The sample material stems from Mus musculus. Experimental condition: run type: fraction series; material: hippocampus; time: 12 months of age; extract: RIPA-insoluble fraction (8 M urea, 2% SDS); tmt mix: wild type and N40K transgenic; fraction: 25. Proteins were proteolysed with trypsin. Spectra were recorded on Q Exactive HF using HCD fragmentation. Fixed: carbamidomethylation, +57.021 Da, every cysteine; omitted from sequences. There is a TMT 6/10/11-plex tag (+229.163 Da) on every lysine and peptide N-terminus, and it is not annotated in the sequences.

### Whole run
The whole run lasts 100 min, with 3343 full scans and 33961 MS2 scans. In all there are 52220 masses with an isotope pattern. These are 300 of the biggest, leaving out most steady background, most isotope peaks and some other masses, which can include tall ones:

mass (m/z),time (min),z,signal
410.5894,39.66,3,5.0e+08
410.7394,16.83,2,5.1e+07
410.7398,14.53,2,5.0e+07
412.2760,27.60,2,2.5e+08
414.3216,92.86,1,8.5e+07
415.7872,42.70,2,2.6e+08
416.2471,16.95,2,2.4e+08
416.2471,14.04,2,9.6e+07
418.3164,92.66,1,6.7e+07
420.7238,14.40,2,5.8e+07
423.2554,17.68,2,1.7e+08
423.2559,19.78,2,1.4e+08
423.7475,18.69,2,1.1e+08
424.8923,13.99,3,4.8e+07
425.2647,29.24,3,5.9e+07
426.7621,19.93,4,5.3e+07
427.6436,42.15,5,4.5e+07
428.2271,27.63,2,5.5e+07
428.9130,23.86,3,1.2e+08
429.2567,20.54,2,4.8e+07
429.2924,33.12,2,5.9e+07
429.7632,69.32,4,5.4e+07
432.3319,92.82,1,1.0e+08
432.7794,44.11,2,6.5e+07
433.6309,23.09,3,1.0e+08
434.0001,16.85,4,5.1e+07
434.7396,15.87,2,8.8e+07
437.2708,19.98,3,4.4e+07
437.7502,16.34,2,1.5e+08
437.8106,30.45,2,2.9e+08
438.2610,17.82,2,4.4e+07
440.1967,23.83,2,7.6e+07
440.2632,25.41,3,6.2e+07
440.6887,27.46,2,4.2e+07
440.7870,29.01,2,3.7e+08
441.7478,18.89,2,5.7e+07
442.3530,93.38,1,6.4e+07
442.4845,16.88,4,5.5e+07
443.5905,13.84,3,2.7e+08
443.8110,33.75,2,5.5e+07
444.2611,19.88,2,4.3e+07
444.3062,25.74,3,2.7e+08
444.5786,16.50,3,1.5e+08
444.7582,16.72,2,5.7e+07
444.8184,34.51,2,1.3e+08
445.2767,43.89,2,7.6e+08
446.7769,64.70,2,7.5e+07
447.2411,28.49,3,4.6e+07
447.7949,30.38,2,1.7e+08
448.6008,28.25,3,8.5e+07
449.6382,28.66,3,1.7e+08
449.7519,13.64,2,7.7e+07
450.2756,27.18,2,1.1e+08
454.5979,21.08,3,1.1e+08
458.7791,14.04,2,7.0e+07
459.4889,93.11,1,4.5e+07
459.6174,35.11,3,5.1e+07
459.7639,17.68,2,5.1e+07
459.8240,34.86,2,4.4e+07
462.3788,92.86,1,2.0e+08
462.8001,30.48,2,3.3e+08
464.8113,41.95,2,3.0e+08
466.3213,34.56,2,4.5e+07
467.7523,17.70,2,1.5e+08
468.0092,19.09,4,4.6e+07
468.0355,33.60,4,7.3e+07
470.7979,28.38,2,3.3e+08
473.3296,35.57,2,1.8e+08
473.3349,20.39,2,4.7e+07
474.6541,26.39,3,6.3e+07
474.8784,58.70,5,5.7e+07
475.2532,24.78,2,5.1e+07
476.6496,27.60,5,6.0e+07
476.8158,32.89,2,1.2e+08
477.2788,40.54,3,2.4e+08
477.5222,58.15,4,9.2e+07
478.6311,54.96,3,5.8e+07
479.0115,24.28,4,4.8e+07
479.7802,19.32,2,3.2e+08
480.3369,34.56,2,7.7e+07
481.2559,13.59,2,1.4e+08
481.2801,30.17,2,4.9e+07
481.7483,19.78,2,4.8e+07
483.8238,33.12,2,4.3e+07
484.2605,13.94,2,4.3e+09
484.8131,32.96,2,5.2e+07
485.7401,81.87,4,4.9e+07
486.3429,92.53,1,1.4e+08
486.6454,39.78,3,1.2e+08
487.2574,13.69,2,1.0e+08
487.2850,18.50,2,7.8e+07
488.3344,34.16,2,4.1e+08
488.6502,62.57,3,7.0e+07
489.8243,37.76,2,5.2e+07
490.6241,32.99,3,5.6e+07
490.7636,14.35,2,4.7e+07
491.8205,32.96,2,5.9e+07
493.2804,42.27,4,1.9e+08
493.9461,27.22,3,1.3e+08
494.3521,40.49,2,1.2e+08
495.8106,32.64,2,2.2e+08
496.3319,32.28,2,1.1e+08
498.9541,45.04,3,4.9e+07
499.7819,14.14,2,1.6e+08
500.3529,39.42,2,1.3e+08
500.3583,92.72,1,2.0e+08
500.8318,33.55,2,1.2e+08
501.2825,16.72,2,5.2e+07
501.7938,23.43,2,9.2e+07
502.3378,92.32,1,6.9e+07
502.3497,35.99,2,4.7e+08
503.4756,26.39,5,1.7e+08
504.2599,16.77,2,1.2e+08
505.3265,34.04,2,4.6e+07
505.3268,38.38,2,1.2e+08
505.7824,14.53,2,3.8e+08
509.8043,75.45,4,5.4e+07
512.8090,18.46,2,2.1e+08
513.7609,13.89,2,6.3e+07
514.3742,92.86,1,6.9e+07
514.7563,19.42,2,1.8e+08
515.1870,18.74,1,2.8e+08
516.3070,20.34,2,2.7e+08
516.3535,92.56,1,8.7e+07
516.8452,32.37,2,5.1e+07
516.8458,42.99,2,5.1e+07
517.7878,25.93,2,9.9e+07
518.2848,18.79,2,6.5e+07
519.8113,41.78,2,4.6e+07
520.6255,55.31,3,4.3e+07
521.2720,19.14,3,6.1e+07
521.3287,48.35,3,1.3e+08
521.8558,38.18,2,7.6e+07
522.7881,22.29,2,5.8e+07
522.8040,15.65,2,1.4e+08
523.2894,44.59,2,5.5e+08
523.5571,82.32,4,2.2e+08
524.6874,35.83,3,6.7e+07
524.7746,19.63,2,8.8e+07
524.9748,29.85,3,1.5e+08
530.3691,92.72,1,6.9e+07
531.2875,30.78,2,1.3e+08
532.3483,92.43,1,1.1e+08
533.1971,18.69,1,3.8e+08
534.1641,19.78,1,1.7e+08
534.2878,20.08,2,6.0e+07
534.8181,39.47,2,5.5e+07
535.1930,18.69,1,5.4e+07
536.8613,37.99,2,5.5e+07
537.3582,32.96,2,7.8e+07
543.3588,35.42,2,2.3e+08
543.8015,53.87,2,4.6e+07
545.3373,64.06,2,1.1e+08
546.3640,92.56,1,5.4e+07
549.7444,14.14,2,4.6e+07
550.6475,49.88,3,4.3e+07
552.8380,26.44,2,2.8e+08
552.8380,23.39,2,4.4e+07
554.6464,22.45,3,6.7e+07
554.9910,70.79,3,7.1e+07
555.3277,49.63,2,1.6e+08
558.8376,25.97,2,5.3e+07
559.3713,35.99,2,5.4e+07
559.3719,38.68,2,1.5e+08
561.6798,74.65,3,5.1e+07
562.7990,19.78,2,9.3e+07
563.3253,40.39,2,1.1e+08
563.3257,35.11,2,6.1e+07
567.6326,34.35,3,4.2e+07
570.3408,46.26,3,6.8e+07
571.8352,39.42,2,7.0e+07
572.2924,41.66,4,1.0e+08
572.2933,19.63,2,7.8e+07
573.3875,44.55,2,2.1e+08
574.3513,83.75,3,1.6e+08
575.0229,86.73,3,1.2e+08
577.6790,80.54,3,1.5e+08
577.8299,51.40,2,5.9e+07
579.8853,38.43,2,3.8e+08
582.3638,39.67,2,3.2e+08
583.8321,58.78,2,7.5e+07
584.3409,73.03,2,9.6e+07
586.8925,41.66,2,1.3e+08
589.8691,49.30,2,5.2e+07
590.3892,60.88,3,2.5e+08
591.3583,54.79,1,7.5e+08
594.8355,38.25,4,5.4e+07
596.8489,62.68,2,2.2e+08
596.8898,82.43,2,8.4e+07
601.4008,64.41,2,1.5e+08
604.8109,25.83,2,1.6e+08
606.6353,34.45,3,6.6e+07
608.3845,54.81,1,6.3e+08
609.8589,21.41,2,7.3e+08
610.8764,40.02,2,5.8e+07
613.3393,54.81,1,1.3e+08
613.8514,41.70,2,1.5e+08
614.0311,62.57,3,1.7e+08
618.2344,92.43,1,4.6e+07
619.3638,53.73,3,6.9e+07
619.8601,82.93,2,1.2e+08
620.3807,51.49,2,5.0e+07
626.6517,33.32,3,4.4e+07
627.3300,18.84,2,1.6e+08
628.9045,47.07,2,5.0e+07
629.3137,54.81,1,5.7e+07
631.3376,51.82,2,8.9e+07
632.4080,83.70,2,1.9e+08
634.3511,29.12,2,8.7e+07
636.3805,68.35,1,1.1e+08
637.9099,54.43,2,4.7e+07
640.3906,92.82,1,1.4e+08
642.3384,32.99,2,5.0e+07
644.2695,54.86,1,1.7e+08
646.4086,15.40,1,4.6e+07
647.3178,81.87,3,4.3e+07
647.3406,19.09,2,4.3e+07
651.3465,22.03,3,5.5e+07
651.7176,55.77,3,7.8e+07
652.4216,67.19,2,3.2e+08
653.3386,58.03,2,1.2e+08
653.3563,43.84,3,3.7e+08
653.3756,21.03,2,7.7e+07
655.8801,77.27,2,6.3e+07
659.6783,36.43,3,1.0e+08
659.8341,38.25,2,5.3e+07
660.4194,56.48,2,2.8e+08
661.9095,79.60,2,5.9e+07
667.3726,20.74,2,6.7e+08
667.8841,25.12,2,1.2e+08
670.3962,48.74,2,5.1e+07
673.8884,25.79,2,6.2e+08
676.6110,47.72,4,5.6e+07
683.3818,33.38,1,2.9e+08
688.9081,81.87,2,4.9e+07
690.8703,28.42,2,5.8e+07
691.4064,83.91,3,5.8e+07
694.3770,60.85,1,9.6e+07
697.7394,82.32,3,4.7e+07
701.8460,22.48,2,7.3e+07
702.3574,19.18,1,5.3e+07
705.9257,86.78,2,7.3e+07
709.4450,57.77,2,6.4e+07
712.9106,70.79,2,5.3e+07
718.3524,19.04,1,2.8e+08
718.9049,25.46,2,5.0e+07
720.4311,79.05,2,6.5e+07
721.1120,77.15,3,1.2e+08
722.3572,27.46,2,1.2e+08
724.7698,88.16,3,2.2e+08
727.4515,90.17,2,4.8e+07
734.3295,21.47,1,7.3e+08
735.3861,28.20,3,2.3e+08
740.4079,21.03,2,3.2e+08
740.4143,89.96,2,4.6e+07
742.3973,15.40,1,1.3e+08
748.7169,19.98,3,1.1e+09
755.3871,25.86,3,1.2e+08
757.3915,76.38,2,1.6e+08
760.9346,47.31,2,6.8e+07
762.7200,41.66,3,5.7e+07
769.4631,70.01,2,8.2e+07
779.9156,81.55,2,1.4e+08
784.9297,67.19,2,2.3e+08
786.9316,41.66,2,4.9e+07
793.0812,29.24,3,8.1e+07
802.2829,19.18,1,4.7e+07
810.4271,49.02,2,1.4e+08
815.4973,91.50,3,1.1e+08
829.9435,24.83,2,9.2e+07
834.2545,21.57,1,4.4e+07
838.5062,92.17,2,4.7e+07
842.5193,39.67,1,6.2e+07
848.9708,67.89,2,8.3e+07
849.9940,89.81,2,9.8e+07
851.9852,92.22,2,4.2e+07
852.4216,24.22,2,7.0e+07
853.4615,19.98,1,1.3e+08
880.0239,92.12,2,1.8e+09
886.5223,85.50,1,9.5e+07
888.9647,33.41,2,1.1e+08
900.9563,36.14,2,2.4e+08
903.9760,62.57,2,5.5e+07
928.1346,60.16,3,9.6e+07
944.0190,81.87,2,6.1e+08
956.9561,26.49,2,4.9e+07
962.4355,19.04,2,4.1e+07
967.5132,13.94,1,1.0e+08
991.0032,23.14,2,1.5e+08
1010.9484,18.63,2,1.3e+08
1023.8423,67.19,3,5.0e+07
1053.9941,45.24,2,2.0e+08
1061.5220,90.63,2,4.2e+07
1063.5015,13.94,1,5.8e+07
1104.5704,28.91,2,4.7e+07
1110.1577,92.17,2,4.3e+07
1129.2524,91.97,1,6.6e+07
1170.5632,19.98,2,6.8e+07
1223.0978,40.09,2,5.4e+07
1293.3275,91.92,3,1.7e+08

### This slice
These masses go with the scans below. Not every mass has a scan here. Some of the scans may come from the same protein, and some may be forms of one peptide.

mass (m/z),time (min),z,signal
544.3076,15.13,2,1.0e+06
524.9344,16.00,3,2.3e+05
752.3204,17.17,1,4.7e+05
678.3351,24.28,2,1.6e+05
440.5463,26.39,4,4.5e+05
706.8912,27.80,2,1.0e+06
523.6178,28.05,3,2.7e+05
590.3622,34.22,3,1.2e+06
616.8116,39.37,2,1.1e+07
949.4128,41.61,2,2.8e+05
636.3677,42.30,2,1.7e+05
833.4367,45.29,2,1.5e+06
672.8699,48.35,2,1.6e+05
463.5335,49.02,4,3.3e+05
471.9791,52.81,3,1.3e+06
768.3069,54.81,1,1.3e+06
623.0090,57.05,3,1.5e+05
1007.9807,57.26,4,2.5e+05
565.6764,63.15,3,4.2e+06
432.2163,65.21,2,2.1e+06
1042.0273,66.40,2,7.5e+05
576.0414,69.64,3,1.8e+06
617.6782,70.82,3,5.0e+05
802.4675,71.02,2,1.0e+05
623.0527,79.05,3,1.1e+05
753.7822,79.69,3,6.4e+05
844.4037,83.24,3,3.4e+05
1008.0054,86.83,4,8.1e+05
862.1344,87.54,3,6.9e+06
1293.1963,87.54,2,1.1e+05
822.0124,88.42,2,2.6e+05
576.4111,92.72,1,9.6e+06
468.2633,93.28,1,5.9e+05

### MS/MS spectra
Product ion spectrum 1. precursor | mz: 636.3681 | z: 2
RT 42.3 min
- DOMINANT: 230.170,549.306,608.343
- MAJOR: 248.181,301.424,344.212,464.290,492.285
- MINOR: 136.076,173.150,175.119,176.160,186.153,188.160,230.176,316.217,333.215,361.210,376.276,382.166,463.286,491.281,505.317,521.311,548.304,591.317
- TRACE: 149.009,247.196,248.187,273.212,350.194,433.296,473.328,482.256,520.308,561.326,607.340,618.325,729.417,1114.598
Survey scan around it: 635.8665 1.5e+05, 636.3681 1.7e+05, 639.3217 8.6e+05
Peaks accounted for:
- 376.276: y(1)+ +K
- 433.296: y(2)+ +G
- 361.210: b(1)+ +M
- 561.326: b(3)+ +LS
- 333.215: a(1)+
- 230.170: cleaved tag
Proposed sequence: MLSFMGK
Match probability: 0.30
Not ruled out: other (0.70)
Protein: AADACL2 family member 2 (Aadacl2fm2, W4VSP6), if the peptide is right

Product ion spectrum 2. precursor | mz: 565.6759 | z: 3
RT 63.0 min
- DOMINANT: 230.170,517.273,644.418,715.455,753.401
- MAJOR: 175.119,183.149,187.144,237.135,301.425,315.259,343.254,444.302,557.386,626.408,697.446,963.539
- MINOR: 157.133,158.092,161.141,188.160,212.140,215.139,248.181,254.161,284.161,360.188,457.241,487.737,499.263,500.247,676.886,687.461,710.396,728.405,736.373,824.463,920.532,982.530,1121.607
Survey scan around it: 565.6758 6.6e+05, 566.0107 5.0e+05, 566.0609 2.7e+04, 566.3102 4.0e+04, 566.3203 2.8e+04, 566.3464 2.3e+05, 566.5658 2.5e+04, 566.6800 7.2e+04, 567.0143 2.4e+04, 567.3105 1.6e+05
Peaks accounted for:
- 175.119: y(1)+ +R
- 517.273: y(5)+
- 676.886: y(13)++
- 343.254: b(1)+ +L
- 444.302: b(2)+ +T
- 557.386: b(3)+ +I
- 644.418: b(4)+ +S
- 715.455: b(5)+ +A
- 158.092: y(1)-NH3+
- 499.263: y(5)-H2O+
- 500.247: y(5)-NH3+
- 753.401: y(7)-NH3+
- 963.539: y(9)-NH3+
- 1121.607: y(11)-NH3+
- 626.408: b(4)-H2O+
- 697.446: b(5)-H2O+
- 315.259: a(1)+
- 687.461: a(5)+
- 187.144: int(TI-CO)
- 215.139: int(TI)
- 254.161: int(PR)
- 230.170: cleaved tag
Proposed sequence: LTISAPLPRPTSGR
Match probability: 0.99
Protein: Dynamin-3 (Dnm3, Q8BZ98)

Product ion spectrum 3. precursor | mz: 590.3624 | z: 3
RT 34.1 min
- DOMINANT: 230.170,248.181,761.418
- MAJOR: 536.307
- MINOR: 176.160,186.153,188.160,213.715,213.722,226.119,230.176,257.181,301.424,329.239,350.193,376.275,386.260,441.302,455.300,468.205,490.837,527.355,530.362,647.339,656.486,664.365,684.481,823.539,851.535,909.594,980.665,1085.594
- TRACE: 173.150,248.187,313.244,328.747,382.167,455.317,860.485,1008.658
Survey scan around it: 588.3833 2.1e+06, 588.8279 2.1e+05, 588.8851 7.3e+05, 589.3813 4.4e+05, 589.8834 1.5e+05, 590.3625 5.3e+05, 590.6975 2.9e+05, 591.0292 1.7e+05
Peaks accounted for:
- 376.275: y(1)+ +K
- 536.307: y(2)+ +C
- 664.365: y(3)+ +Q
- 761.418: y(4)+ +P
- 860.485: y(5)+ +V
- 1085.594: y(7)+ +PQ
- 684.481: b(2)+ +PK
- 909.594: b(4)+ +PQ
- 455.300: b(4)++
- 1008.658: b(5)+ +V
- 647.339: y(3)-NH3+
- 656.486: a(2)+
- 980.665: a(5)+
- 230.170: cleaved tag
Proposed sequence: PKPQVPQCK
Match probability: 0.99
Protein: Unconventional myosin-Ie (Myo1e, E9Q634)

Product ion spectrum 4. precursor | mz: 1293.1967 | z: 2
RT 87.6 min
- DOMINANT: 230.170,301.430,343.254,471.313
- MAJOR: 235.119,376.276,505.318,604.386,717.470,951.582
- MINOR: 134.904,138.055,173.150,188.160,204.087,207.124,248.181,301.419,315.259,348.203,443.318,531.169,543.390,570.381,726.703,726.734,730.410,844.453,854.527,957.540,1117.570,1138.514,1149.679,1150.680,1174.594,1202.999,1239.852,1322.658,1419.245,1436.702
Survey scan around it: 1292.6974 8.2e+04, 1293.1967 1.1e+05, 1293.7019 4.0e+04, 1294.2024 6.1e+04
Peaks accounted for:
- 376.276: y(1)+ +K
- 505.318: y(2)+ +E
- 604.386: y(3)+ +V
- 717.470: y(4)+ +L
- 854.527: y(5)+ +H
- 951.582: y(6)+ +P
- 1149.679: y(8)+ +PT
- 343.254: b(1)+ +L
- 471.313: b(2)+ +Q
- 570.381: b(3)+ +V
- 730.410: b(4)+ +C
- 844.453: b(5)+ +N
- 957.540: b(6)+ +L
- 1117.570: b(7)+ +C
- 1174.594: b(8)+ +G
- 315.259: a(1)+
- 443.318: a(2)+
- 207.124: int(PH-CO)
- 235.119: int(PH)
- 348.203: int(PHL)
- 230.170: cleaved tag
- 1150.680: y(8)+ isotope
Proposed sequence: LQVCNLCGFNPTPHLVEK isolated at M+1
Match probability: 0.98
Protein: Protein bassoon (Bsn, O88737)

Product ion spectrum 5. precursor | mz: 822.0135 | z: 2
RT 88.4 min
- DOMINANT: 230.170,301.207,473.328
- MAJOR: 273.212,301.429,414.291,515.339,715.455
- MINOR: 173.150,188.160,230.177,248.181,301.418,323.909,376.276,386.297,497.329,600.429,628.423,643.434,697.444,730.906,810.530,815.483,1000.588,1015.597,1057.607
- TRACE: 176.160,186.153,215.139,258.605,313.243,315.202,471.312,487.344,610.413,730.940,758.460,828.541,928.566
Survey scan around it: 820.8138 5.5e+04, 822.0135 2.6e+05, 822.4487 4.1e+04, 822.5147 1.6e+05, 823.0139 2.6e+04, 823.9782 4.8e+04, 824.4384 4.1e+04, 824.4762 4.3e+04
Peaks accounted for:
- 376.276: y(1)+ +K
- 473.328: y(2)+ +P
- 643.434: y(4)+ +GL
- 758.460: y(5)+ +D
- 815.483: y(6)+ +G
- 928.566: y(7)+ +I
- 1015.597: y(8)+ +S
- 301.207: b(1)+ +A
- 414.291: b(2)+ +L
- 515.339: b(3)+ +T
- 628.423: b(4)+ +I
- 715.455: b(5)+ +S
- 828.541: b(6)+ +I
- 1000.588: b(8)+ +GD
- 1057.607: b(9)+ +G
- 497.329: b(3)-H2O+
- 610.413: b(4)-H2O+
- 697.444: b(5)-H2O+
- 810.530: b(6)-H2O+
- 273.212: a(1)+
- 386.297: a(2)+
- 487.344: a(3)+
- 600.429: a(4)+
- 215.139: int(LT)
- 230.170: cleaved tag
Proposed sequence: ALTISIGDGLPK
Match probability: 0.99
Protein: a variant or close relative of Unconventional myosin-Ie (Myo1e, E9Q634)

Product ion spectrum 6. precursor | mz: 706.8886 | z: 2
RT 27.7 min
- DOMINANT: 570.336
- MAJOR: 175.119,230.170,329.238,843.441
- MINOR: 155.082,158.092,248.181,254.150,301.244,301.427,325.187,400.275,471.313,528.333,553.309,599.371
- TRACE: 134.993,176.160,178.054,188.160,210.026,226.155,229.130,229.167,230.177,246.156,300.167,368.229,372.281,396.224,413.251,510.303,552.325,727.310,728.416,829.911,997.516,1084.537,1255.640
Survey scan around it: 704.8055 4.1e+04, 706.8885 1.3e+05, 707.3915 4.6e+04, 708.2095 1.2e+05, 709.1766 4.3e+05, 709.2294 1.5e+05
Peaks accounted for:
- 175.119: y(1)+ +R
- 246.156: y(2)+ +A
- 570.336: y(6)+
- 1084.537: y(12)+
- 329.238: b(1)+ +V
- 400.275: b(2)+ +A
- 471.313: b(3)+ +A
- 528.333: b(4)+ +G
- 599.371: b(5)+ +A
- 728.416: b(6)+ +E
- 843.441: b(7)+ +D
- 997.516: b(9)+ +PG
- 158.092: y(1)-NH3+
- 229.130: y(2)-NH3+
- 300.167: y(3)-NH3+
- 553.309: y(6)-NH3+
- 301.244: a(1)+
- 372.281: a(2)+
- 155.082: int(PG)
- 254.150: int(PGV)
- 325.187: int(PGVA)
- 396.224: int(PGVAA)
- 230.170: cleaved tag
Proposed sequence: VAAGAEDPGVAAR
Match probability: 0.99
Protein: L-fucose kinase (Fcsk, Q7TMC8)

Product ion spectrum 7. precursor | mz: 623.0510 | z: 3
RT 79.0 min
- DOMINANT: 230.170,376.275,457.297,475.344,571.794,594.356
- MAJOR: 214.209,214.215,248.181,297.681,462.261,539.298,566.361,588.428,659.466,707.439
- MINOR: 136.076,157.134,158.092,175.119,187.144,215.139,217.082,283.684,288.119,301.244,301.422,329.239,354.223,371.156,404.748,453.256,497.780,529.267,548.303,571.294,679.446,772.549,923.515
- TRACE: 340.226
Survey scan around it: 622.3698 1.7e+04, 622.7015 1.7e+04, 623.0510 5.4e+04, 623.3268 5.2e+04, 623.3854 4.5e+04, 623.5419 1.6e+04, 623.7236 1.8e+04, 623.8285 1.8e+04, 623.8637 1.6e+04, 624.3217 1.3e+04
Peaks accounted for:
- 376.275: y(1)+ +K
- 475.344: y(2)+ +V
- 588.428: y(3)+ +I
- 659.466: y(4)+ +A
- 772.549: y(5)+ +L
- 329.239: b(1)+ +V
- 457.297: b(2)+ +Q
- 594.356: b(3)+ +H
- 297.681: b(3)++
- 707.439: b(4)+ +I
- 354.223: b(4)++
- 404.748: b(5)++ +T
- 923.515: b(6)+ +D
- 462.261: b(6)++
- 497.780: b(7)++ +A
- 548.303: b(8)++ +T
- 453.256: b(6)-H2O++
- 539.298: b(8)-H2O++
- 301.244: a(1)+
- 566.361: a(3)+
- 679.446: a(4)+
- 187.144: int(IT-CO)
- 215.139: int(IT)
- 217.082: int(TD)
- 288.119: int(TDA)
- 230.170: cleaved tag
Proposed sequence: VQHITDATLAIVK
Match probability: 0.99
Protein: Acylglycerol kinase, mitochondrial (Agk, Q9ESW4)

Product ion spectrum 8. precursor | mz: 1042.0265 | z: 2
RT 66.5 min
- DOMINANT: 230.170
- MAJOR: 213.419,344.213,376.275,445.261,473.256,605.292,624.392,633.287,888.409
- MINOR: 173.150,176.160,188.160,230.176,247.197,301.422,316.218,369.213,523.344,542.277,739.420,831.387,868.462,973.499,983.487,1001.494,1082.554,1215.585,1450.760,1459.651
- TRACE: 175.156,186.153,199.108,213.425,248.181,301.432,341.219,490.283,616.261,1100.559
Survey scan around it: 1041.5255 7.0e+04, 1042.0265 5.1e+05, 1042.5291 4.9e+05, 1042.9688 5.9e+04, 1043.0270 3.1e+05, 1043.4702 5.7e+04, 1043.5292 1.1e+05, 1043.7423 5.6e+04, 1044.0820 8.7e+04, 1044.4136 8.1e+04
Peaks accounted for:
- 376.275: y(1)+ +K
- 523.344: y(2)+ +F
- 624.392: y(3)+ +T
- 739.420: y(4)+ +D
- 868.462: y(5)+ +E
- 983.487: y(6)+ +D
- 1082.554: y(7)+ +V
- 1450.760: y(11)+
- 344.213: b(1)+ +N
- 473.256: b(2)+ +E
- 633.287: b(3)+ +C
- 831.387: b(5)+ +PT
- 888.409: b(6)+ +G
- 1001.494: b(7)+ +L
- 1100.559: b(8)+ +V
- 1215.585: b(9)+ +D
- 1459.651: b(11)+ +ED
- 616.261: b(3)-NH3+
- 316.218: a(1)+
- 445.261: a(2)+
- 605.292: a(3)+
- 973.499: a(7)+
- 199.108: int(PT)
- 369.213: int(PTGL)
- 230.170: cleaved tag
Proposed sequence: NECPTGLVDEDTFK
Match probability: 0.99
Protein: Calsenilin (Kcnip3, Q9QXT8)

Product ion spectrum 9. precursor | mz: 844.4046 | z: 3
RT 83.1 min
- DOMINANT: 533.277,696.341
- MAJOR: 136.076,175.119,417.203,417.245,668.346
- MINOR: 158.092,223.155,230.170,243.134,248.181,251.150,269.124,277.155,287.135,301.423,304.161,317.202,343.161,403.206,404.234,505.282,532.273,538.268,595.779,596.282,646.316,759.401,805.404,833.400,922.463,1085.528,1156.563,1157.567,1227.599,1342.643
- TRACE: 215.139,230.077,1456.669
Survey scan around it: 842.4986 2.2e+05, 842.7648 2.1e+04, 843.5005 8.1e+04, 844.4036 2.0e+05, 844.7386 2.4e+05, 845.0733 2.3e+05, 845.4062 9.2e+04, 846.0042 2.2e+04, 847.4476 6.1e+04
Peaks accounted for:
- 175.119: y(1)+ +R
- 304.161: y(2)+ +E
- 417.245: y(3)+ +L
- 532.273: y(4)+ +D
- 646.316: y(5)+ +N
- 759.401: y(6)+ +L
- 922.463: y(7)+ +Y
- 1085.528: y(8)+ +Y
- 1156.563: y(9)+ +A
- 1227.599: y(10)+ +A
- 1456.669: y(12)+ +DN
- 317.202: b(1)+ +S
- 404.234: b(2)+ +S
- 533.277: b(3)+ +E
- 696.341: b(4)+ +Y
- 833.400: b(5)+ +H
- 417.203: b(5)++
- 538.268: b(7)++ +LE
- 595.779: b(8)++ +D
- 158.092: y(1)-NH3+
- 287.135: y(2)-NH3+
- 505.282: a(3)+
- 668.346: a(4)+
- 805.404: a(5)+
- 215.139: int(LE-CO)
- 223.155: int(HL-CO)
- 230.077: int(DN)
- 243.134: int(LE)
- 251.150: int(HL)
- 277.155: int(YL)
- 343.161: int(LND)
- 136.076: imm. Y
- 230.170: cleaved tag
- 596.282: b(8)++ isotope
- 1157.567: y(9)+ isotope
Proposed sequence: SSEYHLEDNAAYYLNDLER
Match probability: 0.99
Protein: Guanine nucleotide-binding protein G(z) subunit alpha (Gnaz, O70443)

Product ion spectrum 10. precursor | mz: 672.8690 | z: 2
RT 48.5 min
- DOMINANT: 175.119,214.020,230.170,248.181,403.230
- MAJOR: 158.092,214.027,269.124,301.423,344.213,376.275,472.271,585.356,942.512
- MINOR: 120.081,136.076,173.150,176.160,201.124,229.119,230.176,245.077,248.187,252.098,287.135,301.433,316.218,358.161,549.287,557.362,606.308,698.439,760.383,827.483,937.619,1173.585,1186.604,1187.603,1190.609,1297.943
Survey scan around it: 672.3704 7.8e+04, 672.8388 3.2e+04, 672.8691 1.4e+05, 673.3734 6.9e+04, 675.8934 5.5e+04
Peaks accounted for:
- 175.119: y(1)+ +R
- 403.230: y(3)+ +VE
- 760.383: y(6)+ +IED
- 344.213: b(1)+ +N
- 472.271: b(2)+ +Q
- 585.356: b(3)+ +L
- 698.439: b(4)+ +I
- 827.483: b(5)+ +E
- 942.512: b(6)+ +D
- 158.092: y(1)-NH3+
- 287.135: y(2)-NH3+
- 316.218: a(1)+
- 557.362: a(3)+
- 201.124: int(VE-CO)
- 229.119: int(VE)
- 245.077: int(ED)
- 358.161: int(IED)
- 230.170: cleaved tag
Proposed sequence: NQLIEDVER
Match probability: 0.99
Protein: Angiotensin-converting enzyme 2 (Ace2, Q8R0I0)

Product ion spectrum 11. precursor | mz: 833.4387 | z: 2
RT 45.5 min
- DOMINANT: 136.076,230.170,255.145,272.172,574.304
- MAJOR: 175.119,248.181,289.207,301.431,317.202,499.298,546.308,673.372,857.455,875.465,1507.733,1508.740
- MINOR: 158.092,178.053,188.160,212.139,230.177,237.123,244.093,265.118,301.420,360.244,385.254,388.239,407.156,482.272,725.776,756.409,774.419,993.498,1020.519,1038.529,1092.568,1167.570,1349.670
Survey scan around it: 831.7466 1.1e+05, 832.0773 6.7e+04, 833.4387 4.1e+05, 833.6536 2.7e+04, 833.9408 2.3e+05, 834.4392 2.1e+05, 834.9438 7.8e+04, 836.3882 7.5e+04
Peaks accounted for:
- 175.119: y(1)+ +R
- 272.172: y(2)+ +P
- 385.254: y(3)+ +L
- 499.298: y(4)+ +N
- 993.498: y(8)+
- 1092.568: y(9)+ +V
- 1349.670: y(12)+ +AGE
- 317.202: b(1)+ +S
- 388.239: b(2)+ +A
- 574.304: b(4)+ +GE
- 673.372: b(5)+ +V
- 774.419: b(6)+ +T
- 875.465: b(7)+ +T
- 1038.529: b(8)+ +Y
- 1167.570: b(9)+ +E
- 158.092: y(1)-NH3+
- 255.145: y(2)-NH3+
- 482.272: y(4)-NH3+
- 756.409: b(6)-H2O+
- 857.455: b(7)-H2O+
- 1020.519: b(8)-H2O+
- 289.207: a(1)+
- 360.244: a(2)+
- 546.308: a(4)+
- 237.123: int(TY-CO)
- 244.093: int(EN)
- 265.118: int(TY)
- 407.156: int(YEN)
- 136.076: imm. Y
- 230.170: cleaved tag
Proposed sequence: SAGEVTTYENLPR
Match probability: 0.99
Protein: RIKEN cDNA 4933427D14 gene (4933427D14Rik, A0A0N4SUT6)

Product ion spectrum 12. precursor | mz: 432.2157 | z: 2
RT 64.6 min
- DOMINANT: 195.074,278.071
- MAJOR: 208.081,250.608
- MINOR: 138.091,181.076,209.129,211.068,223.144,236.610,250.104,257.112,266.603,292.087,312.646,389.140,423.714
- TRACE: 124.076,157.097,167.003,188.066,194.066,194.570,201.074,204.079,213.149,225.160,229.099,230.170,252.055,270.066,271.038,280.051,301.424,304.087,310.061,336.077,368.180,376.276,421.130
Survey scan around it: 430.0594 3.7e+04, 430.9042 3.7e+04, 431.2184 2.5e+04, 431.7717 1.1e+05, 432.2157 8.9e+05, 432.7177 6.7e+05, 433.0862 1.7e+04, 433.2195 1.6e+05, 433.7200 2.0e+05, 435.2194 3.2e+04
Peaks accounted for: none
Proposed sequence: unassigned

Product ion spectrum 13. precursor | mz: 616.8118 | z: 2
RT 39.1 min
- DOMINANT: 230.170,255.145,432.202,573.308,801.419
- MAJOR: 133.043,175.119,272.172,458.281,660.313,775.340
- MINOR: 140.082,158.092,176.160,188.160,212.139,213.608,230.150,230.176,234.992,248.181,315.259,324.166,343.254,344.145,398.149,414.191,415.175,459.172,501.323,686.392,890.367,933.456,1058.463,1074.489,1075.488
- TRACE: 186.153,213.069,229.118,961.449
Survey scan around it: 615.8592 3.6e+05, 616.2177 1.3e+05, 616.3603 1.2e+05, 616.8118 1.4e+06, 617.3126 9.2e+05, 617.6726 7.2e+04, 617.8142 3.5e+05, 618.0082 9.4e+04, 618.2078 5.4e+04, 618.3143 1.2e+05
Peaks accounted for:
- 175.119: y(1)+ +R
- 272.172: y(2)+ +P
- 432.202: y(3)+ +C
- 660.313: y(5)+ +LD
- 775.340: y(6)+ +D
- 890.367: y(7)+ +D
- 343.254: b(1)+ +L
- 458.281: b(2)+ +D
- 573.308: b(3)+ +D
- 686.392: b(4)+ +L
- 801.419: b(5)+ +D
- 961.449: b(6)+ +C
- 158.092: y(1)-NH3+
- 255.145: y(2)-NH3+
- 414.191: y(3)-H2O+
- 415.175: y(3)-NH3+
- 315.259: a(1)+
- 933.456: a(6)+
- 229.118: int(DL)
- 344.145: int(DDL)
- 459.172: int(DDLD)
- 133.043: imm. C(cam)
- 230.170: cleaved tag
Proposed sequence: LDDLDCPR
Match probability: 0.99
Protein: Intercellular adhesion molecule 5 (Icam5, Q60625)

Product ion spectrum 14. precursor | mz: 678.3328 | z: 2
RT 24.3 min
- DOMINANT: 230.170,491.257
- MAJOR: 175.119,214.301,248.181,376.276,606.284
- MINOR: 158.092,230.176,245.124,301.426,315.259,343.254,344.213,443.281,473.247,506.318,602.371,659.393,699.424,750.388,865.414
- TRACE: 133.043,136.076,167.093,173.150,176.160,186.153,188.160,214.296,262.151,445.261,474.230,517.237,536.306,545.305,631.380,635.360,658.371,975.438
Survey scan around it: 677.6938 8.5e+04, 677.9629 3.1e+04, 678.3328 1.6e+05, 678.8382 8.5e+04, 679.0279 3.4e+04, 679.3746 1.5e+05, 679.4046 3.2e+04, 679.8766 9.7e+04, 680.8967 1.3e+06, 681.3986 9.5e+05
Peaks accounted for:
- 175.119: y(1)+ +R
- 262.151: y(2)+ +S
- 491.257: y(4)+ +QT
- 606.284: y(5)+ +N[Deamidated]
- 343.254: b(1)+ +L
- 506.318: b(2)+ +Y
- 635.360: b(3)+ +E
- 750.388: b(4)+ +D
- 865.414: b(5)+ +N[Deamidated]
- 158.092: y(1)-NH3+
- 245.124: y(2)-NH3+
- 473.247: y(4)-H2O+
- 474.230: y(4)-NH3+
- 315.259: a(1)+
- 136.076: imm. Y
- 230.170: cleaved tag
Proposed sequence: LYEDN[Deamidated]QTSR
Match probability: 0.99
Protein: Guanine nucleotide-binding protein G(z) subunit alpha (Gnaz, O70443)

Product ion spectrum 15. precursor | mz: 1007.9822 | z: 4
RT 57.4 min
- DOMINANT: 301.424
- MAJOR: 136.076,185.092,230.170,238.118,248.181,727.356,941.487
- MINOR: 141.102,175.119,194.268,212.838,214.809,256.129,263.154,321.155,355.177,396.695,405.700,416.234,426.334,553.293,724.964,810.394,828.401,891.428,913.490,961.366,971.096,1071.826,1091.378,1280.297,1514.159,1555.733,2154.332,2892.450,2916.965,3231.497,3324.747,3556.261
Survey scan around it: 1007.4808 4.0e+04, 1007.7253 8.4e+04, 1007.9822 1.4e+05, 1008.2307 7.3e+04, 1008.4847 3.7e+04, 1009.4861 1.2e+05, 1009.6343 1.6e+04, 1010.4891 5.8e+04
Peaks accounted for:
- 175.119: y(1)+ +R
- 891.428: y(8)+
- 416.234: b(2)+ +GE
- 553.293: b(3)+ +H
- 727.356: b(5)+ +SS
- 828.401: b(6)+ +T
- 941.487: b(7)+ +L
- 355.177: b(5)-H2O++
- 810.394: b(6)-H2O+
- 405.700: b(6)-H2O++
- 913.490: a(7)+
- 238.118: int(PAS-H2O)
- 256.129: int(PAS)
- 136.076: imm. Y
- 230.170: cleaved tag
Proposed sequence: GEHSSTLPASTPSYTSGTSPTSLSSLEEDSDSSPSRR isolated at M+2
Match probability: 0.60
Not ruled out: other (0.40)
Protein: Protein bassoon (Bsn, O88737), if the peptide is right

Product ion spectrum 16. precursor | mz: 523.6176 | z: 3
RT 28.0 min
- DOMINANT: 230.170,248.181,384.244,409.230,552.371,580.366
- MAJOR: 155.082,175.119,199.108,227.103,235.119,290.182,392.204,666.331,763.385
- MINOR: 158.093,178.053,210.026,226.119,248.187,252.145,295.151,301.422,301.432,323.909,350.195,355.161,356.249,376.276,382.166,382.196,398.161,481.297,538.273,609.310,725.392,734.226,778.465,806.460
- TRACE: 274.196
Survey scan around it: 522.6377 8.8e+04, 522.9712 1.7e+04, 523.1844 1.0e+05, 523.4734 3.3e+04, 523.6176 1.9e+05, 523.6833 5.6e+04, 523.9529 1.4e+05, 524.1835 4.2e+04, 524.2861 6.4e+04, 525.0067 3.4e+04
Peaks accounted for:
- 175.119: y(1)+ +R
- 409.230: y(3)+ +PH
- 538.273: y(4)+ +E
- 609.310: y(5)+ +A
- 666.331: y(6)+ +G
- 763.385: y(7)+ +P
- 382.196: y(7)++
- 384.244: b(2)+ +PG
- 481.297: b(3)+ +P
- 580.366: b(4)+ +V
- 806.460: b(6)+ +PE
- 158.093: y(1)-NH3+
- 295.151: y(2)-NH3+
- 392.204: y(3)-NH3+
- 356.249: a(2)+
- 552.371: a(4)+
- 778.465: a(6)+
- 155.082: int(GP)
- 199.108: int(PE-CO)
- 226.119: int(PGA)
- 227.103: int(PE)
- 235.119: int(PH)
- 355.161: int(EPGA)
- 230.170: cleaved tag
Proposed sequence: PGPVPEPGAEPHR
Match probability: 0.99
Protein: Protein bassoon (Bsn, O88737)

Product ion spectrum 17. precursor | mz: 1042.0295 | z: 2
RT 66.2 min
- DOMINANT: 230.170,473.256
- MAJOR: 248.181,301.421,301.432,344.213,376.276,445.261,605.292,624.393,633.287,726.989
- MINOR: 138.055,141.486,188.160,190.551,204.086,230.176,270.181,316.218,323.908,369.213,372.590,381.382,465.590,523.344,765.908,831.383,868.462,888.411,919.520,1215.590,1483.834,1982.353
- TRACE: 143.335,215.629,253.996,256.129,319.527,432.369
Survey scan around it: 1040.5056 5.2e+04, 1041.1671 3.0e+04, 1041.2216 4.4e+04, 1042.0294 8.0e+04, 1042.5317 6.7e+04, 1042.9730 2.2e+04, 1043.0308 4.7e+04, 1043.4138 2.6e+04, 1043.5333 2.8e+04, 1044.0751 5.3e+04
Same precursor as scan 8 and at about the same time. Shared peaks include that scan's b(3)+, b(5)+, b(6)+, b(9)+, y(1)+, y(2)+, y(3)+ and y(5)+.
Peaks accounted for:
- 376.276: y(1)+ +K
- 523.344: y(2)+ +F
- 624.393: y(3)+ +T
- 868.462: y(5)+ +ED
- 344.213: b(1)+ +N
- 473.256: b(2)+ +E
- 633.287: b(3)+ +C
- 831.383: b(5)+ +PT
- 888.411: b(6)+ +G
- 1215.590: b(9)+ +LVD
- 316.218: a(1)+
- 445.261: a(2)+
- 605.292: a(3)+
- 256.129: int(PTG)
- 270.181: int(GLV)
- 369.213: int(PTGL)
- 230.170: cleaved tag
Proposed sequence: NECPTGLVDEDTFK
Match probability: 0.99
Protein: Calsenilin (Kcnip3, Q9QXT8)

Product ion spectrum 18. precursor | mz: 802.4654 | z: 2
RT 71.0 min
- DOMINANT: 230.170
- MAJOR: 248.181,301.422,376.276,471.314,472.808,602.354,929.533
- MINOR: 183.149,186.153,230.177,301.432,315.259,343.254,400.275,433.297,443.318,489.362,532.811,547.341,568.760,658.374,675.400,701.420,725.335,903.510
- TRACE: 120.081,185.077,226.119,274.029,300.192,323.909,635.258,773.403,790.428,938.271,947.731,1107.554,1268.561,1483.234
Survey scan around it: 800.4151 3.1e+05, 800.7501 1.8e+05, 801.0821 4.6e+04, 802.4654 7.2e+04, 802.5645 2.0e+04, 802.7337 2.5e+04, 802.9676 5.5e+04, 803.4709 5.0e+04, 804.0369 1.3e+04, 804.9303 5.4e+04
Peaks accounted for:
- 376.276: y(1)+ +K
- 433.297: y(2)+ +G
- 547.341: y(3)+ +N
- 675.400: y(4)+ +Q
- 790.428: y(5)+ +D
- 903.510: y(6)+ +L
- 343.254: b(1)+ +L
- 400.275: b(2)+ +G
- 471.314: b(3)+ +A
- 602.354: b(4)+ +M
- 701.420: b(5)+ +V
- 929.533: b(7)+ +LD
- 658.374: y(4)-NH3+
- 773.403: y(5)-NH3+
- 315.259: a(1)+
- 443.318: a(3)+
- 230.170: cleaved tag
Proposed sequence: LGAMVLDQNGK
Match probability: 0.99
Protein: Membrane-associated guanylate kinase, WW and PDZ domain-containing protein 3 (Magi3, Q9EQJ9)

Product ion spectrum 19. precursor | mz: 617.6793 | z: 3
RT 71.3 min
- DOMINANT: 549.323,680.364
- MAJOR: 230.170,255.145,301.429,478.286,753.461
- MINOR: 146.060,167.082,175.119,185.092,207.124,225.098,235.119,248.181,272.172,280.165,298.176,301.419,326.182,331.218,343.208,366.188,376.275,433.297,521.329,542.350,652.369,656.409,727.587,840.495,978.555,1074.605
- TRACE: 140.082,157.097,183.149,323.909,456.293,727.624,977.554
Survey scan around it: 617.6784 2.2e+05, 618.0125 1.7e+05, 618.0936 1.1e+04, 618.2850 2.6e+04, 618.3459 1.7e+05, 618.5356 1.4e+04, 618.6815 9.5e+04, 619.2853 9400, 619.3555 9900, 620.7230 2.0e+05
Peaks accounted for:
- 175.119: y(1)+ +R
- 272.172: y(2)+ +P
- 343.208: y(3)+ +A
- 456.293: y(4)+ +I
- 656.409: y(6)+ +SL
- 753.461: y(7)+ +P
- 840.495: y(8)+ +S
- 977.554: y(9)+ +H
- 1074.605: y(10)+ +P
- 331.218: b(1)+ +T
- 478.286: b(2)+ +F
- 549.323: b(3)+ +A
- 680.364: b(4)+ +M
- 255.145: y(2)-NH3+
- 326.182: y(3)-NH3+
- 521.329: a(3)+
- 652.369: a(4)+
- 157.097: int(SP-CO)
- 167.082: int(SP-H2O)
- 185.092: int(SP)
- 207.124: int(PH-CO)
- 225.098: int(HS)
- 235.119: int(PH)
- 280.165: int(PSL-H2O)
- 298.176: int(PSL)
- 230.170: cleaved tag
Proposed sequence: TFAMPPHSPSLIAPR
Match probability: 0.99
Protein: Intercellular adhesion molecule 5 (Icam5, Q60625)

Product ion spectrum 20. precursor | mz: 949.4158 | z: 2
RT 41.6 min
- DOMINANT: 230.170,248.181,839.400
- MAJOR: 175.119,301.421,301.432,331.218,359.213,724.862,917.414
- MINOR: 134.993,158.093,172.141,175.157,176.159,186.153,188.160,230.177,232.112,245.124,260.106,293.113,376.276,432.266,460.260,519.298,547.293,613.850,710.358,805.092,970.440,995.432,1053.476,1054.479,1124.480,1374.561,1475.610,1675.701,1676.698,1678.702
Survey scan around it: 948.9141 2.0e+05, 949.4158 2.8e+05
Peaks accounted for:
- 175.119: y(1)+ +R
- 359.213: b(1)+ +E
- 460.260: b(2)+ +T
- 547.293: b(3)+ +S
- 710.358: b(4)+ +Y
- 839.400: b(5)+ +E
- 970.440: b(6)+ +M
- 158.093: y(1)-NH3+
- 245.124: y(2)-NH3+
- 1053.476: b(7)-CH4SO+
- 331.218: a(1)+
- 432.266: a(2)+
- 519.298: a(3)+
- 230.170: cleaved tag
- 1054.479: b(7)-CH4SO+ isotope
Proposed sequence: ETSYEMM[Oxidation]MQCVSR isolated at M+1
Match probability: 0.50
Not ruled out: ETSYEMMM[Oxidation]QCVSR isolated at M+1 (0.45)
Too few site-determining ions to place the modification firmly.
Protein: Mitochondrial carrier homolog 1 (Mtch1, Q791T5)

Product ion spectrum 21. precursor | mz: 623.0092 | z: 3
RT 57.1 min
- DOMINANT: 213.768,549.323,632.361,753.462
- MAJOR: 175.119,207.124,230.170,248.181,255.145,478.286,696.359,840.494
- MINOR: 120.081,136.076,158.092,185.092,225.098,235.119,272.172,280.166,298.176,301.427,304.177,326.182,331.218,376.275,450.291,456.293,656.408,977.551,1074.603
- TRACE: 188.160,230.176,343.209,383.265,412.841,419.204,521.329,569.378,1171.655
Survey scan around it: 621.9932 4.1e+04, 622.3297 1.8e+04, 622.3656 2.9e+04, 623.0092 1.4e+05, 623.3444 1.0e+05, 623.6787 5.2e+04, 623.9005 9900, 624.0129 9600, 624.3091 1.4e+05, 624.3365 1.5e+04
Against scan 19, the neutral mass is about 15.99 Da heavier. Recurring here: that scan's y(2)+, y(3)+, y(4)+, y(6)+, y(7)+, y(8)+, y(9)+ and y(10)+. Moved by the same mass: scan 19's b(4)+ to 696.359.
Peaks accounted for:
- 175.119: y(1)+ +R
- 272.172: y(2)+ +P
- 343.209: y(3)+ +A
- 456.293: y(4)+ +I
- 569.378: y(5)+ +L
- 656.408: y(6)+ +S
- 753.462: y(7)+ +P
- 840.494: y(8)+ +S
- 977.551: y(9)+ +H
- 1074.603: y(10)+ +P
- 1171.655: y(11)+ +P
- 331.218: b(1)+ +T
- 478.286: b(2)+ +F
- 549.323: b(3)+ +A
- 696.359: b(4)+ +M[Oxidation]
- 158.092: y(1)-NH3+
- 255.145: y(2)-NH3+
- 326.182: y(3)-NH3+
- 632.361: b(4)-CH4SO+
- 450.291: a(2)+
- 521.329: a(3)+
- 185.092: int(SP)
- 207.124: int(PH-CO)
- 225.098: int(HS)
- 235.119: int(PH)
- 280.166: int(PSL-H2O)
- 298.176: int(PSL)
- 419.204: int(PPHS)
- 120.081: imm. F
- 230.170: cleaved tag
Proposed sequence: TFAM[Oxidation]PPHSPSLIAPR
Match probability: 0.99
Protein: Intercellular adhesion molecule 5 (Icam5, Q60625)

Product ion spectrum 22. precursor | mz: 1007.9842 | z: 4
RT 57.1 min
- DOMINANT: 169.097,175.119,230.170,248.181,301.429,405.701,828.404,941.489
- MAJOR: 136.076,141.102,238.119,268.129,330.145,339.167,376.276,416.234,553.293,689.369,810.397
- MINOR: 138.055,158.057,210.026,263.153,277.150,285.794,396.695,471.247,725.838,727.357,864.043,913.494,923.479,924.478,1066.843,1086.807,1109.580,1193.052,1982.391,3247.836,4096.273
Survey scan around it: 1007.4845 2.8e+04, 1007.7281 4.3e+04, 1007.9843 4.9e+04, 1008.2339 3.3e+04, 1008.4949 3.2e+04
Peaks accounted for:
- 175.119: y(1)+ +R
- 689.369: y(6)+
- 416.234: b(2)+ +GE
- 553.293: b(3)+ +H
- 277.150: b(3)++
- 727.357: b(5)+ +SS
- 828.404: b(6)+ +T
- 941.489: b(7)+ +L
- 471.247: b(7)++
- 1109.580: b(9)+ +PA
- 810.397: b(6)-H2O+
- 405.701: b(6)-H2O++
- 923.479: b(7)-H2O+
- 913.494: a(7)+
- 141.102: int(PA-CO)
- 169.097: int(PA)
- 136.076: imm. Y
- 230.170: cleaved tag
- 924.478: b(7)-H2O+ isotope
Proposed sequence: GEHSSTLPASTPSYTSGTSPTSLSSLEEDSDSSPSRR isolated at M+2
Match probability: 0.60
Not ruled out: other (0.40)
Protein: Protein bassoon (Bsn, O88737), if the peptide is right

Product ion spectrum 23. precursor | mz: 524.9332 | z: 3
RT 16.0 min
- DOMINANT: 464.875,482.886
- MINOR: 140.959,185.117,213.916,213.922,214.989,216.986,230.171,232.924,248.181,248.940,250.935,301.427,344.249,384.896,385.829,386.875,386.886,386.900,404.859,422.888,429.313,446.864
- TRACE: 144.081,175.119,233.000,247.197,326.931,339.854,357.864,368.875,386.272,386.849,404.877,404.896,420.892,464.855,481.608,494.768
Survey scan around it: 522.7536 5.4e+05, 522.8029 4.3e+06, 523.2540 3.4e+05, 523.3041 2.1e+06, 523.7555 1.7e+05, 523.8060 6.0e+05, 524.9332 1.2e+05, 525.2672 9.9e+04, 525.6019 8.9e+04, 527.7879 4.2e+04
Peaks accounted for: none
Proposed sequence: unassigned

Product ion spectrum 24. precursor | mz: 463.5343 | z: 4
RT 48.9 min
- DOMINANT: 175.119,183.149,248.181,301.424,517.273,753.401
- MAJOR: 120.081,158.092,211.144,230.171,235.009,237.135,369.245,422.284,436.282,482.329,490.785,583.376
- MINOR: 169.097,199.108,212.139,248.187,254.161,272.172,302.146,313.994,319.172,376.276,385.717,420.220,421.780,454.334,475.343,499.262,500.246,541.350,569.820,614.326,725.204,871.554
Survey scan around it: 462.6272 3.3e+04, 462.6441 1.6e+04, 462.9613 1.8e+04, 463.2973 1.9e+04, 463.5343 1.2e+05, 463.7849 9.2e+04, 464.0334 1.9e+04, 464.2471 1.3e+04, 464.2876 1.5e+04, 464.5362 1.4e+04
Relative to scan 2, this peptide measures about 156.10 Da heavier. Recurring here: scan 2's y(1)+ and y(5)+. Moved by the same mass: scan 2's b(5)+ to 871.554 (b(6)+ here).
Peaks accounted for:
- 175.119: y(1)+ +R
- 319.172: y(3)+ +SG
- 420.220: y(4)+ +T
- 517.273: y(5)+ +P
- 385.717: y(7)++ +PR
- 490.785: y(9)++ +PL
- 569.820: y(11)++ +SA
- 871.554: b(6)+
- 436.282: b(6)++
- 541.350: b(8)++ +PL
- 158.092: y(1)-NH3+
- 302.146: y(3)-NH3+
- 499.262: y(5)-H2O+
- 500.246: y(5)-NH3+
- 753.401: y(7)-NH3+
- 482.329: b(2)-NH3+
- 583.376: b(3)-NH3+
- 169.097: int(AP)
- 183.149: int(PL-CO)
- 199.108: int(PT)
- 211.144: int(PL)
- 254.161: int(PR)
- 230.171: cleaved tag
Proposed sequence: RLTISAPLPRPTSGR
Match probability: 0.99
Protein: Dynamin-3 (Dnm3, Q8BZ98)

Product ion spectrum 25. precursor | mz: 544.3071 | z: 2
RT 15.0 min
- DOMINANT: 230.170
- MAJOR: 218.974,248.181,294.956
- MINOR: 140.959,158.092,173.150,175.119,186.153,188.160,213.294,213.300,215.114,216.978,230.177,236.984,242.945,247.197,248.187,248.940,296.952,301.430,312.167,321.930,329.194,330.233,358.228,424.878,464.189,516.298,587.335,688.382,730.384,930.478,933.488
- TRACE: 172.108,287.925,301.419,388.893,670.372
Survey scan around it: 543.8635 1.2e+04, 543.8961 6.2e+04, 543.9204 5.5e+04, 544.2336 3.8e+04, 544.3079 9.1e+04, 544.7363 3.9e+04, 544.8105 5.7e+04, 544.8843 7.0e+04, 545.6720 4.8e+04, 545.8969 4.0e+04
Peaks accounted for:
- 175.119: y(1)+ +R
- 329.194: y(3)+ +PG
- 730.384: y(8)+
- 358.228: b(1)+ +Q
- 516.298: b(3)+ +AS
- 587.335: b(4)+ +A
- 688.382: b(5)+ +T
- 158.092: y(1)-NH3+
- 215.114: y(2)-NH3+
- 312.167: y(3)-NH3+
- 670.372: b(5)-H2O+
- 330.233: a(1)+
- 230.170: cleaved tag
Proposed sequence: QASATAPGR
Match probability: 0.99
Protein: Protein bassoon (Bsn, O88737)

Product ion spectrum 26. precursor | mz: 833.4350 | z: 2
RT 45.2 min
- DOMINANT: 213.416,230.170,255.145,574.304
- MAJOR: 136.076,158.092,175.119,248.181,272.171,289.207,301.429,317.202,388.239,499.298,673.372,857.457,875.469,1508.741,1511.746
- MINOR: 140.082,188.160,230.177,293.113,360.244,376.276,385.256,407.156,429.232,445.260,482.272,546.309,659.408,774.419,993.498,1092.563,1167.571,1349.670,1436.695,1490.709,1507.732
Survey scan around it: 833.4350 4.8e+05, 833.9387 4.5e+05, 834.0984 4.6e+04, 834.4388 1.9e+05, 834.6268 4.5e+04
Same precursor as scan 11 and at about the same time. Shared peaks include that scan's b(9)+, y(1)+, y(2)+, y(3)+, y(4)+, y(8)+, y(9)+ and y(12)+.
Peaks accounted for:
- 175.119: y(1)+ +R
- 272.171: y(2)+ +P
- 385.256: y(3)+ +L
- 499.298: y(4)+ +N
- 993.498: y(8)+
- 1092.563: y(9)+ +V
- 1349.670: y(12)+ +AGE
- 317.202: b(1)+ +S
- 388.239: b(2)+ +A
- 445.260: b(3)+ +G
- 574.304: b(4)+ +E
- 673.372: b(5)+ +V
- 774.419: b(6)+ +T
- 875.469: b(7)+ +T
- 1167.571: b(9)+ +YE
- 158.092: y(1)-NH3+
- 255.145: y(2)-NH3+
- 482.272: y(4)-NH3+
- 857.457: b(7)-H2O+
- 289.207: a(1)+
- 360.244: a(2)+
- 546.309: a(4)+
- 293.113: int(YE)
- 407.156: int(YEN)
- 136.076: imm. Y
- 230.170: cleaved tag
Proposed sequence: SAGEVTTYENLPR
Match probability: 0.99
Protein: RIKEN cDNA 4933427D14 gene (4933427D14Rik, A0A0N4SUT6)

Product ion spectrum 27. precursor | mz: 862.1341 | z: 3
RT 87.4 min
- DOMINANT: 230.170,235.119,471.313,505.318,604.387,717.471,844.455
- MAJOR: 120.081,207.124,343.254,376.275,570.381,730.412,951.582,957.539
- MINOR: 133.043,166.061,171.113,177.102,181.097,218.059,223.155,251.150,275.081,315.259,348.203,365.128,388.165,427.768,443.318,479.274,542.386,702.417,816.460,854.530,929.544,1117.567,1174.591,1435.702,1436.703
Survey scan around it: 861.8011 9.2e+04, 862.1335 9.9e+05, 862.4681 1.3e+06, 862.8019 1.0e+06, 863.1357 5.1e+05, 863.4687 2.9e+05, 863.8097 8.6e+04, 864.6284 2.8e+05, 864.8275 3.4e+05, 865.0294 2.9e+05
Peaks accounted for:
- 376.275: y(1)+ +K
- 505.318: y(2)+ +E
- 604.387: y(3)+ +V
- 717.471: y(4)+ +L
- 854.530: y(5)+ +H
- 427.768: y(5)++
- 951.582: y(6)+ +P
- 343.254: b(1)+ +L
- 471.313: b(2)+ +Q
- 570.381: b(3)+ +V
- 730.412: b(4)+ +C
- 844.455: b(5)+ +N
- 957.539: b(6)+ +L
- 1117.567: b(7)+ +C
- 1174.591: b(8)+ +G
- 1435.702: b(10)+ +FN
- 315.259: a(1)+
- 443.318: a(2)+
- 542.386: a(3)+
- 702.417: a(4)+
- 816.460: a(5)+
- 929.544: a(6)+
- 207.124: int(PH-CO)
- 218.059: int(CG)
- 223.155: int(HL-CO)
- 235.119: int(PH)
- 251.150: int(HL)
- 275.081: int(CN)
- 348.203: int(PHL)
- 365.128: int(CGF)
- 388.165: int(QVC)
- 120.081: imm. F
- 133.043: imm. C(cam)
- 230.170: cleaved tag
- 1436.703: b(10)+ isotope
Proposed sequence: LQVCNLCGFNPTPHLVEK
Match probability: 0.99
Protein: Protein bassoon (Bsn, O88737)

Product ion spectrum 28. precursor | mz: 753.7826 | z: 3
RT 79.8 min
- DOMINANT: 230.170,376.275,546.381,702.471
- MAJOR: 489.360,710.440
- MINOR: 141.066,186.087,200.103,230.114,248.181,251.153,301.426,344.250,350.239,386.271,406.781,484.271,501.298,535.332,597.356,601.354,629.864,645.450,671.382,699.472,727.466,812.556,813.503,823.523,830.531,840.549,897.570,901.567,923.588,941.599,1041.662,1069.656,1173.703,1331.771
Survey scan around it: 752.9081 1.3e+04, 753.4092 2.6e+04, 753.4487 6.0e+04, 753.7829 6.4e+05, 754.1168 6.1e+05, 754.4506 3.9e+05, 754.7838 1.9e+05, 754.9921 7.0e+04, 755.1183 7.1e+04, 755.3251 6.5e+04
Peaks accounted for:
- 376.275: y(1)+ +K
- 489.360: y(2)+ +L
- 546.381: y(3)+ +G
- 645.450: y(4)+ +V
- 702.471: y(5)+ +G
- 830.531: y(6)+ +Q
- 901.567: y(7)+ +A
- 386.271: b(1)+ +R
- 501.298: b(2)+ +D
- 251.153: b(2)++
- 727.466: b(4)+ +IL
- 840.549: b(5)+ +I
- 941.599: b(6)+ +T
- 1069.656: b(7)+ +Q
- 535.332: b(7)++
- 813.503: y(6)-NH3+
- 484.271: b(2)-NH3+
- 597.356: b(3)-NH3+
- 710.440: b(4)-NH3+
- 823.523: b(5)-NH3+
- 923.588: b(6)-H2O+
- 699.472: a(4)+
- 812.556: a(5)+
- 1041.662: a(7)+
- 186.087: int(QG)
- 200.103: int(AQ)
- 230.114: int(TQ)
- 230.170: cleaved tag
Proposed sequence: RDILITQMGTAQGVGLK
Match probability: 0.99
Protein: Protein bassoon (Bsn, O88737)

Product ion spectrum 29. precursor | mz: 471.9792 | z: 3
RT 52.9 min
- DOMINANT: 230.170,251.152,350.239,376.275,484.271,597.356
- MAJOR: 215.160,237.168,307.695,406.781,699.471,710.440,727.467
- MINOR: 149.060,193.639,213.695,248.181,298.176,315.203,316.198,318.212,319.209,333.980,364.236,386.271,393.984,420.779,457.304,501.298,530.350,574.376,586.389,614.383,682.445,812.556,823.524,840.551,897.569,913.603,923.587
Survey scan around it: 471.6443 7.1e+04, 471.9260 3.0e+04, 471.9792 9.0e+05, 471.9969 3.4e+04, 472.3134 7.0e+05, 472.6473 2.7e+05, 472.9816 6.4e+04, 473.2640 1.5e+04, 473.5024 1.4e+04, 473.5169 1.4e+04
Peaks accounted for:
- 376.275: y(1)+ +K
- 237.168: y(2)++ +P
- 574.376: y(3)+ +T
- 386.271: b(1)+ +R
- 193.639: b(1)++
- 501.298: b(2)+ +D
- 251.152: b(2)++
- 614.383: b(3)+ +L
- 307.695: b(3)++
- 727.467: b(4)+ +I
- 364.236: b(4)++
- 840.551: b(5)+ +L
- 420.779: b(5)++
- 484.271: b(2)-NH3+
- 597.356: b(3)-NH3+
- 710.440: b(4)-NH3+
- 823.524: b(5)-NH3+
- 923.587: b(6)-H2O+
- 586.389: a(3)+
- 699.471: a(4)+
- 812.556: a(5)+
- 230.170: cleaved tag
Proposed sequence: RDLILTPK
Match probability: 0.50
Not ruled out: RDLLLTPK (0.50)
Mass alone cannot separate the I and L versions.
Protein: Unconventional myosin-Ie (Myo1e, E9Q634) (or a close relative)

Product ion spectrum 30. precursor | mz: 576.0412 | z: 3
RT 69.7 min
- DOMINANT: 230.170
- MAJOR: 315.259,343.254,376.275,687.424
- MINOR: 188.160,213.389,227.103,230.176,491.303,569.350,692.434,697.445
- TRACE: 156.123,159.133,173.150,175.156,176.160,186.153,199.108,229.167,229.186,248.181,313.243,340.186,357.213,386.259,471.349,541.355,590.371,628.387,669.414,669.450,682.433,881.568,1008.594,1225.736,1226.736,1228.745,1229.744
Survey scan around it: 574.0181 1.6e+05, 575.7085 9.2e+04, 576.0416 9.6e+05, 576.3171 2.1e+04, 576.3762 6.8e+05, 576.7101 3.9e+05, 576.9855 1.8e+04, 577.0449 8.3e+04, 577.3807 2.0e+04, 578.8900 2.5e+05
Peaks accounted for:
- 376.275: y(1)+ +K
- 491.303: y(2)+ +D
- 590.371: y(3)+ +V
- 687.424: y(4)+ +P
- 692.434: y(8)++
- 343.254: b(1)+ +L
- 569.350: b(3)+ +PE
- 682.433: b(4)+ +L
- 669.414: y(4)-H2O+
- 315.259: a(1)+
- 541.355: a(3)+
- 340.186: int(PEL)
- 697.445: int(PELK)
- 230.170: cleaved tag
Proposed sequence: LPELKPVDK
Match probability: 0.99
Protein: ATP-binding cassette sub-family F member 3 (Abcf3, Q8K268)

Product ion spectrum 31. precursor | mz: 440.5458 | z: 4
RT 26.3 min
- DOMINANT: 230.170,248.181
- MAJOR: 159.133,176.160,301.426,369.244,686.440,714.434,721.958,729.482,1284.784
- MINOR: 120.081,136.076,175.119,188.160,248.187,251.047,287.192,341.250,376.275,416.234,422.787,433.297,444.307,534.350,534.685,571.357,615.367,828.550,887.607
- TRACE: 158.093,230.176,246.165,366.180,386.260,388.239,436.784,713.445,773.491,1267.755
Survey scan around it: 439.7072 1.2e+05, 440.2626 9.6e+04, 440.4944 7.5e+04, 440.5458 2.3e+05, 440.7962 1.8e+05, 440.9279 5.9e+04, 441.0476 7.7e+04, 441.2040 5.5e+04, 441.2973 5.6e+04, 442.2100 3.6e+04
Peaks accounted for:
- 376.275: y(1)+ +K
- 433.297: y(2)+ +G
- 887.607: y(4)+ +PK
- 444.307: y(4)++
- 287.192: b(1)+ +G
- 416.234: b(2)+ +E
- 773.491: b(3)+ +K
- 436.784: b(4)++ +V
- 388.239: a(2)+
- 230.170: cleaved tag
Proposed sequence: GEKVPKGK
Match probability: 0.90
Protein: Non-histone chromosomal protein HMG-17 (Hmgn2, P09602)

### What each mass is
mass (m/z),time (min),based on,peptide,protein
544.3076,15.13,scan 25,QASATAPGR,Bsn
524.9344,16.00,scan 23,unlabelled,-
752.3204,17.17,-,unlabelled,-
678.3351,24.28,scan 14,LYEDN[Deamidated]QTSR,Gnaz
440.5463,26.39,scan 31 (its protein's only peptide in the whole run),GEKVPKGK,Hmgn2 (rests on one peptide)
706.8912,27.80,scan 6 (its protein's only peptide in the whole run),VAAGAEDPGVAAR,Fcsk (rests on one peptide)
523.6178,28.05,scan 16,PGPVPEPGAEPHR,Bsn
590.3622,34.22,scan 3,PKPQVPQCK,Myo1e
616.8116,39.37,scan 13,LDDLDCPR,Icam5
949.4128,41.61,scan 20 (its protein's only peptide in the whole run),ETSYEMM[Oxidation]MQCVSR isolated at M+1 (site uncertain),Mtch1 (rests on one peptide)
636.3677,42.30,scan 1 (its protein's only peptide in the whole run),MLSFMGK (only a guess),"Aadacl2fm2, if the peptide is right (rests on one peptide)"
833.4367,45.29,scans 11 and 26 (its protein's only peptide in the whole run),SAGEVTTYENLPR,RIKEN cDNA 4933427D14 gene (A0A0N4SUT6) (rests on one peptide)
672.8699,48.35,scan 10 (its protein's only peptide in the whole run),NQLIEDVER,Ace2 (rests on one peptide)
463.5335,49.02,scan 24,RLTISAPLPRPTSGR,Dnm3
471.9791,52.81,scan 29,RDLILTPK (I or L uncertain),Myo1e (or a close relative)
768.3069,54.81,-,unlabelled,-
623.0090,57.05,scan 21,TFAM[Oxidation]PPHSPSLIAPR,Icam5
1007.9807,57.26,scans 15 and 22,GEHSSTLPASTPSYTSGTSPTSLSSLEEDSDSSPSRR isolated at M+2 (uncertain),"Bsn, if the peptide is right"
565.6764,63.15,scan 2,LTISAPLPRPTSGR,Dnm3
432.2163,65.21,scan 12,unlabelled,-
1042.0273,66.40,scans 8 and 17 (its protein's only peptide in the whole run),NECPTGLVDEDTFK,Kcnip3 (rests on one peptide)
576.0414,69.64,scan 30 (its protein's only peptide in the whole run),LPELKPVDK,Abcf3 (rests on one peptide)
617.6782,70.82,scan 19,TFAMPPHSPSLIAPR,Icam5
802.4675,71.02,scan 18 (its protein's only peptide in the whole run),LGAMVLDQNGK,Magi3 (rests on one peptide)
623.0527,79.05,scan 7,VQHITDATLAIVK,Agk
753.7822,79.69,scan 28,RDILITQMGTAQGVGLK,Bsn
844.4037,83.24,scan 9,SSEYHLEDNAAYYLNDLER,Gnaz
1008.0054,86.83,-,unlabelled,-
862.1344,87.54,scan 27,LQVCNLCGFNPTPHLVEK,Bsn
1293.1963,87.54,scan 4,LQVCNLCGFNPTPHLVEK isolated at M+1,Bsn
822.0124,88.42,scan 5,ALTISIGDGLPK,a variant or close relative of Myo1e
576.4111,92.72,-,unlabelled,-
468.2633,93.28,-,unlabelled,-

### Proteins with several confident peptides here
- Scans 2 and 24: 2 peptides of Dynamin-3 (Dnm3, Q8BZ98). These scans cover residues 773-787 of its 863 residues.
- Scans 3, 5 and 29: 3 peptides of Unconventional myosin-Ie (Myo1e, E9Q634) or of its close relatives.
- Scans 4, 16, 25, 27 and 28: 4 peptides of Protein bassoon (Bsn, O88737). These scans cover residues 95-103, 489-506 and 1819-1848 of its 3942 residues. Scans 15 and 22 may belong here too.
- Scans 9 and 14: 2 peptides of Guanine nucleotide-binding protein G(z) subunit alpha (Gnaz, O70443). These scans cover residues 144-162 and 235-243 of its 355 residues.
- Scans 13, 19 and 21: 2 peptides of Intercellular adhesion molecule 5 (Icam5, Q60625). These scans cover residues 223-237 and 410-417 of its 917 residues.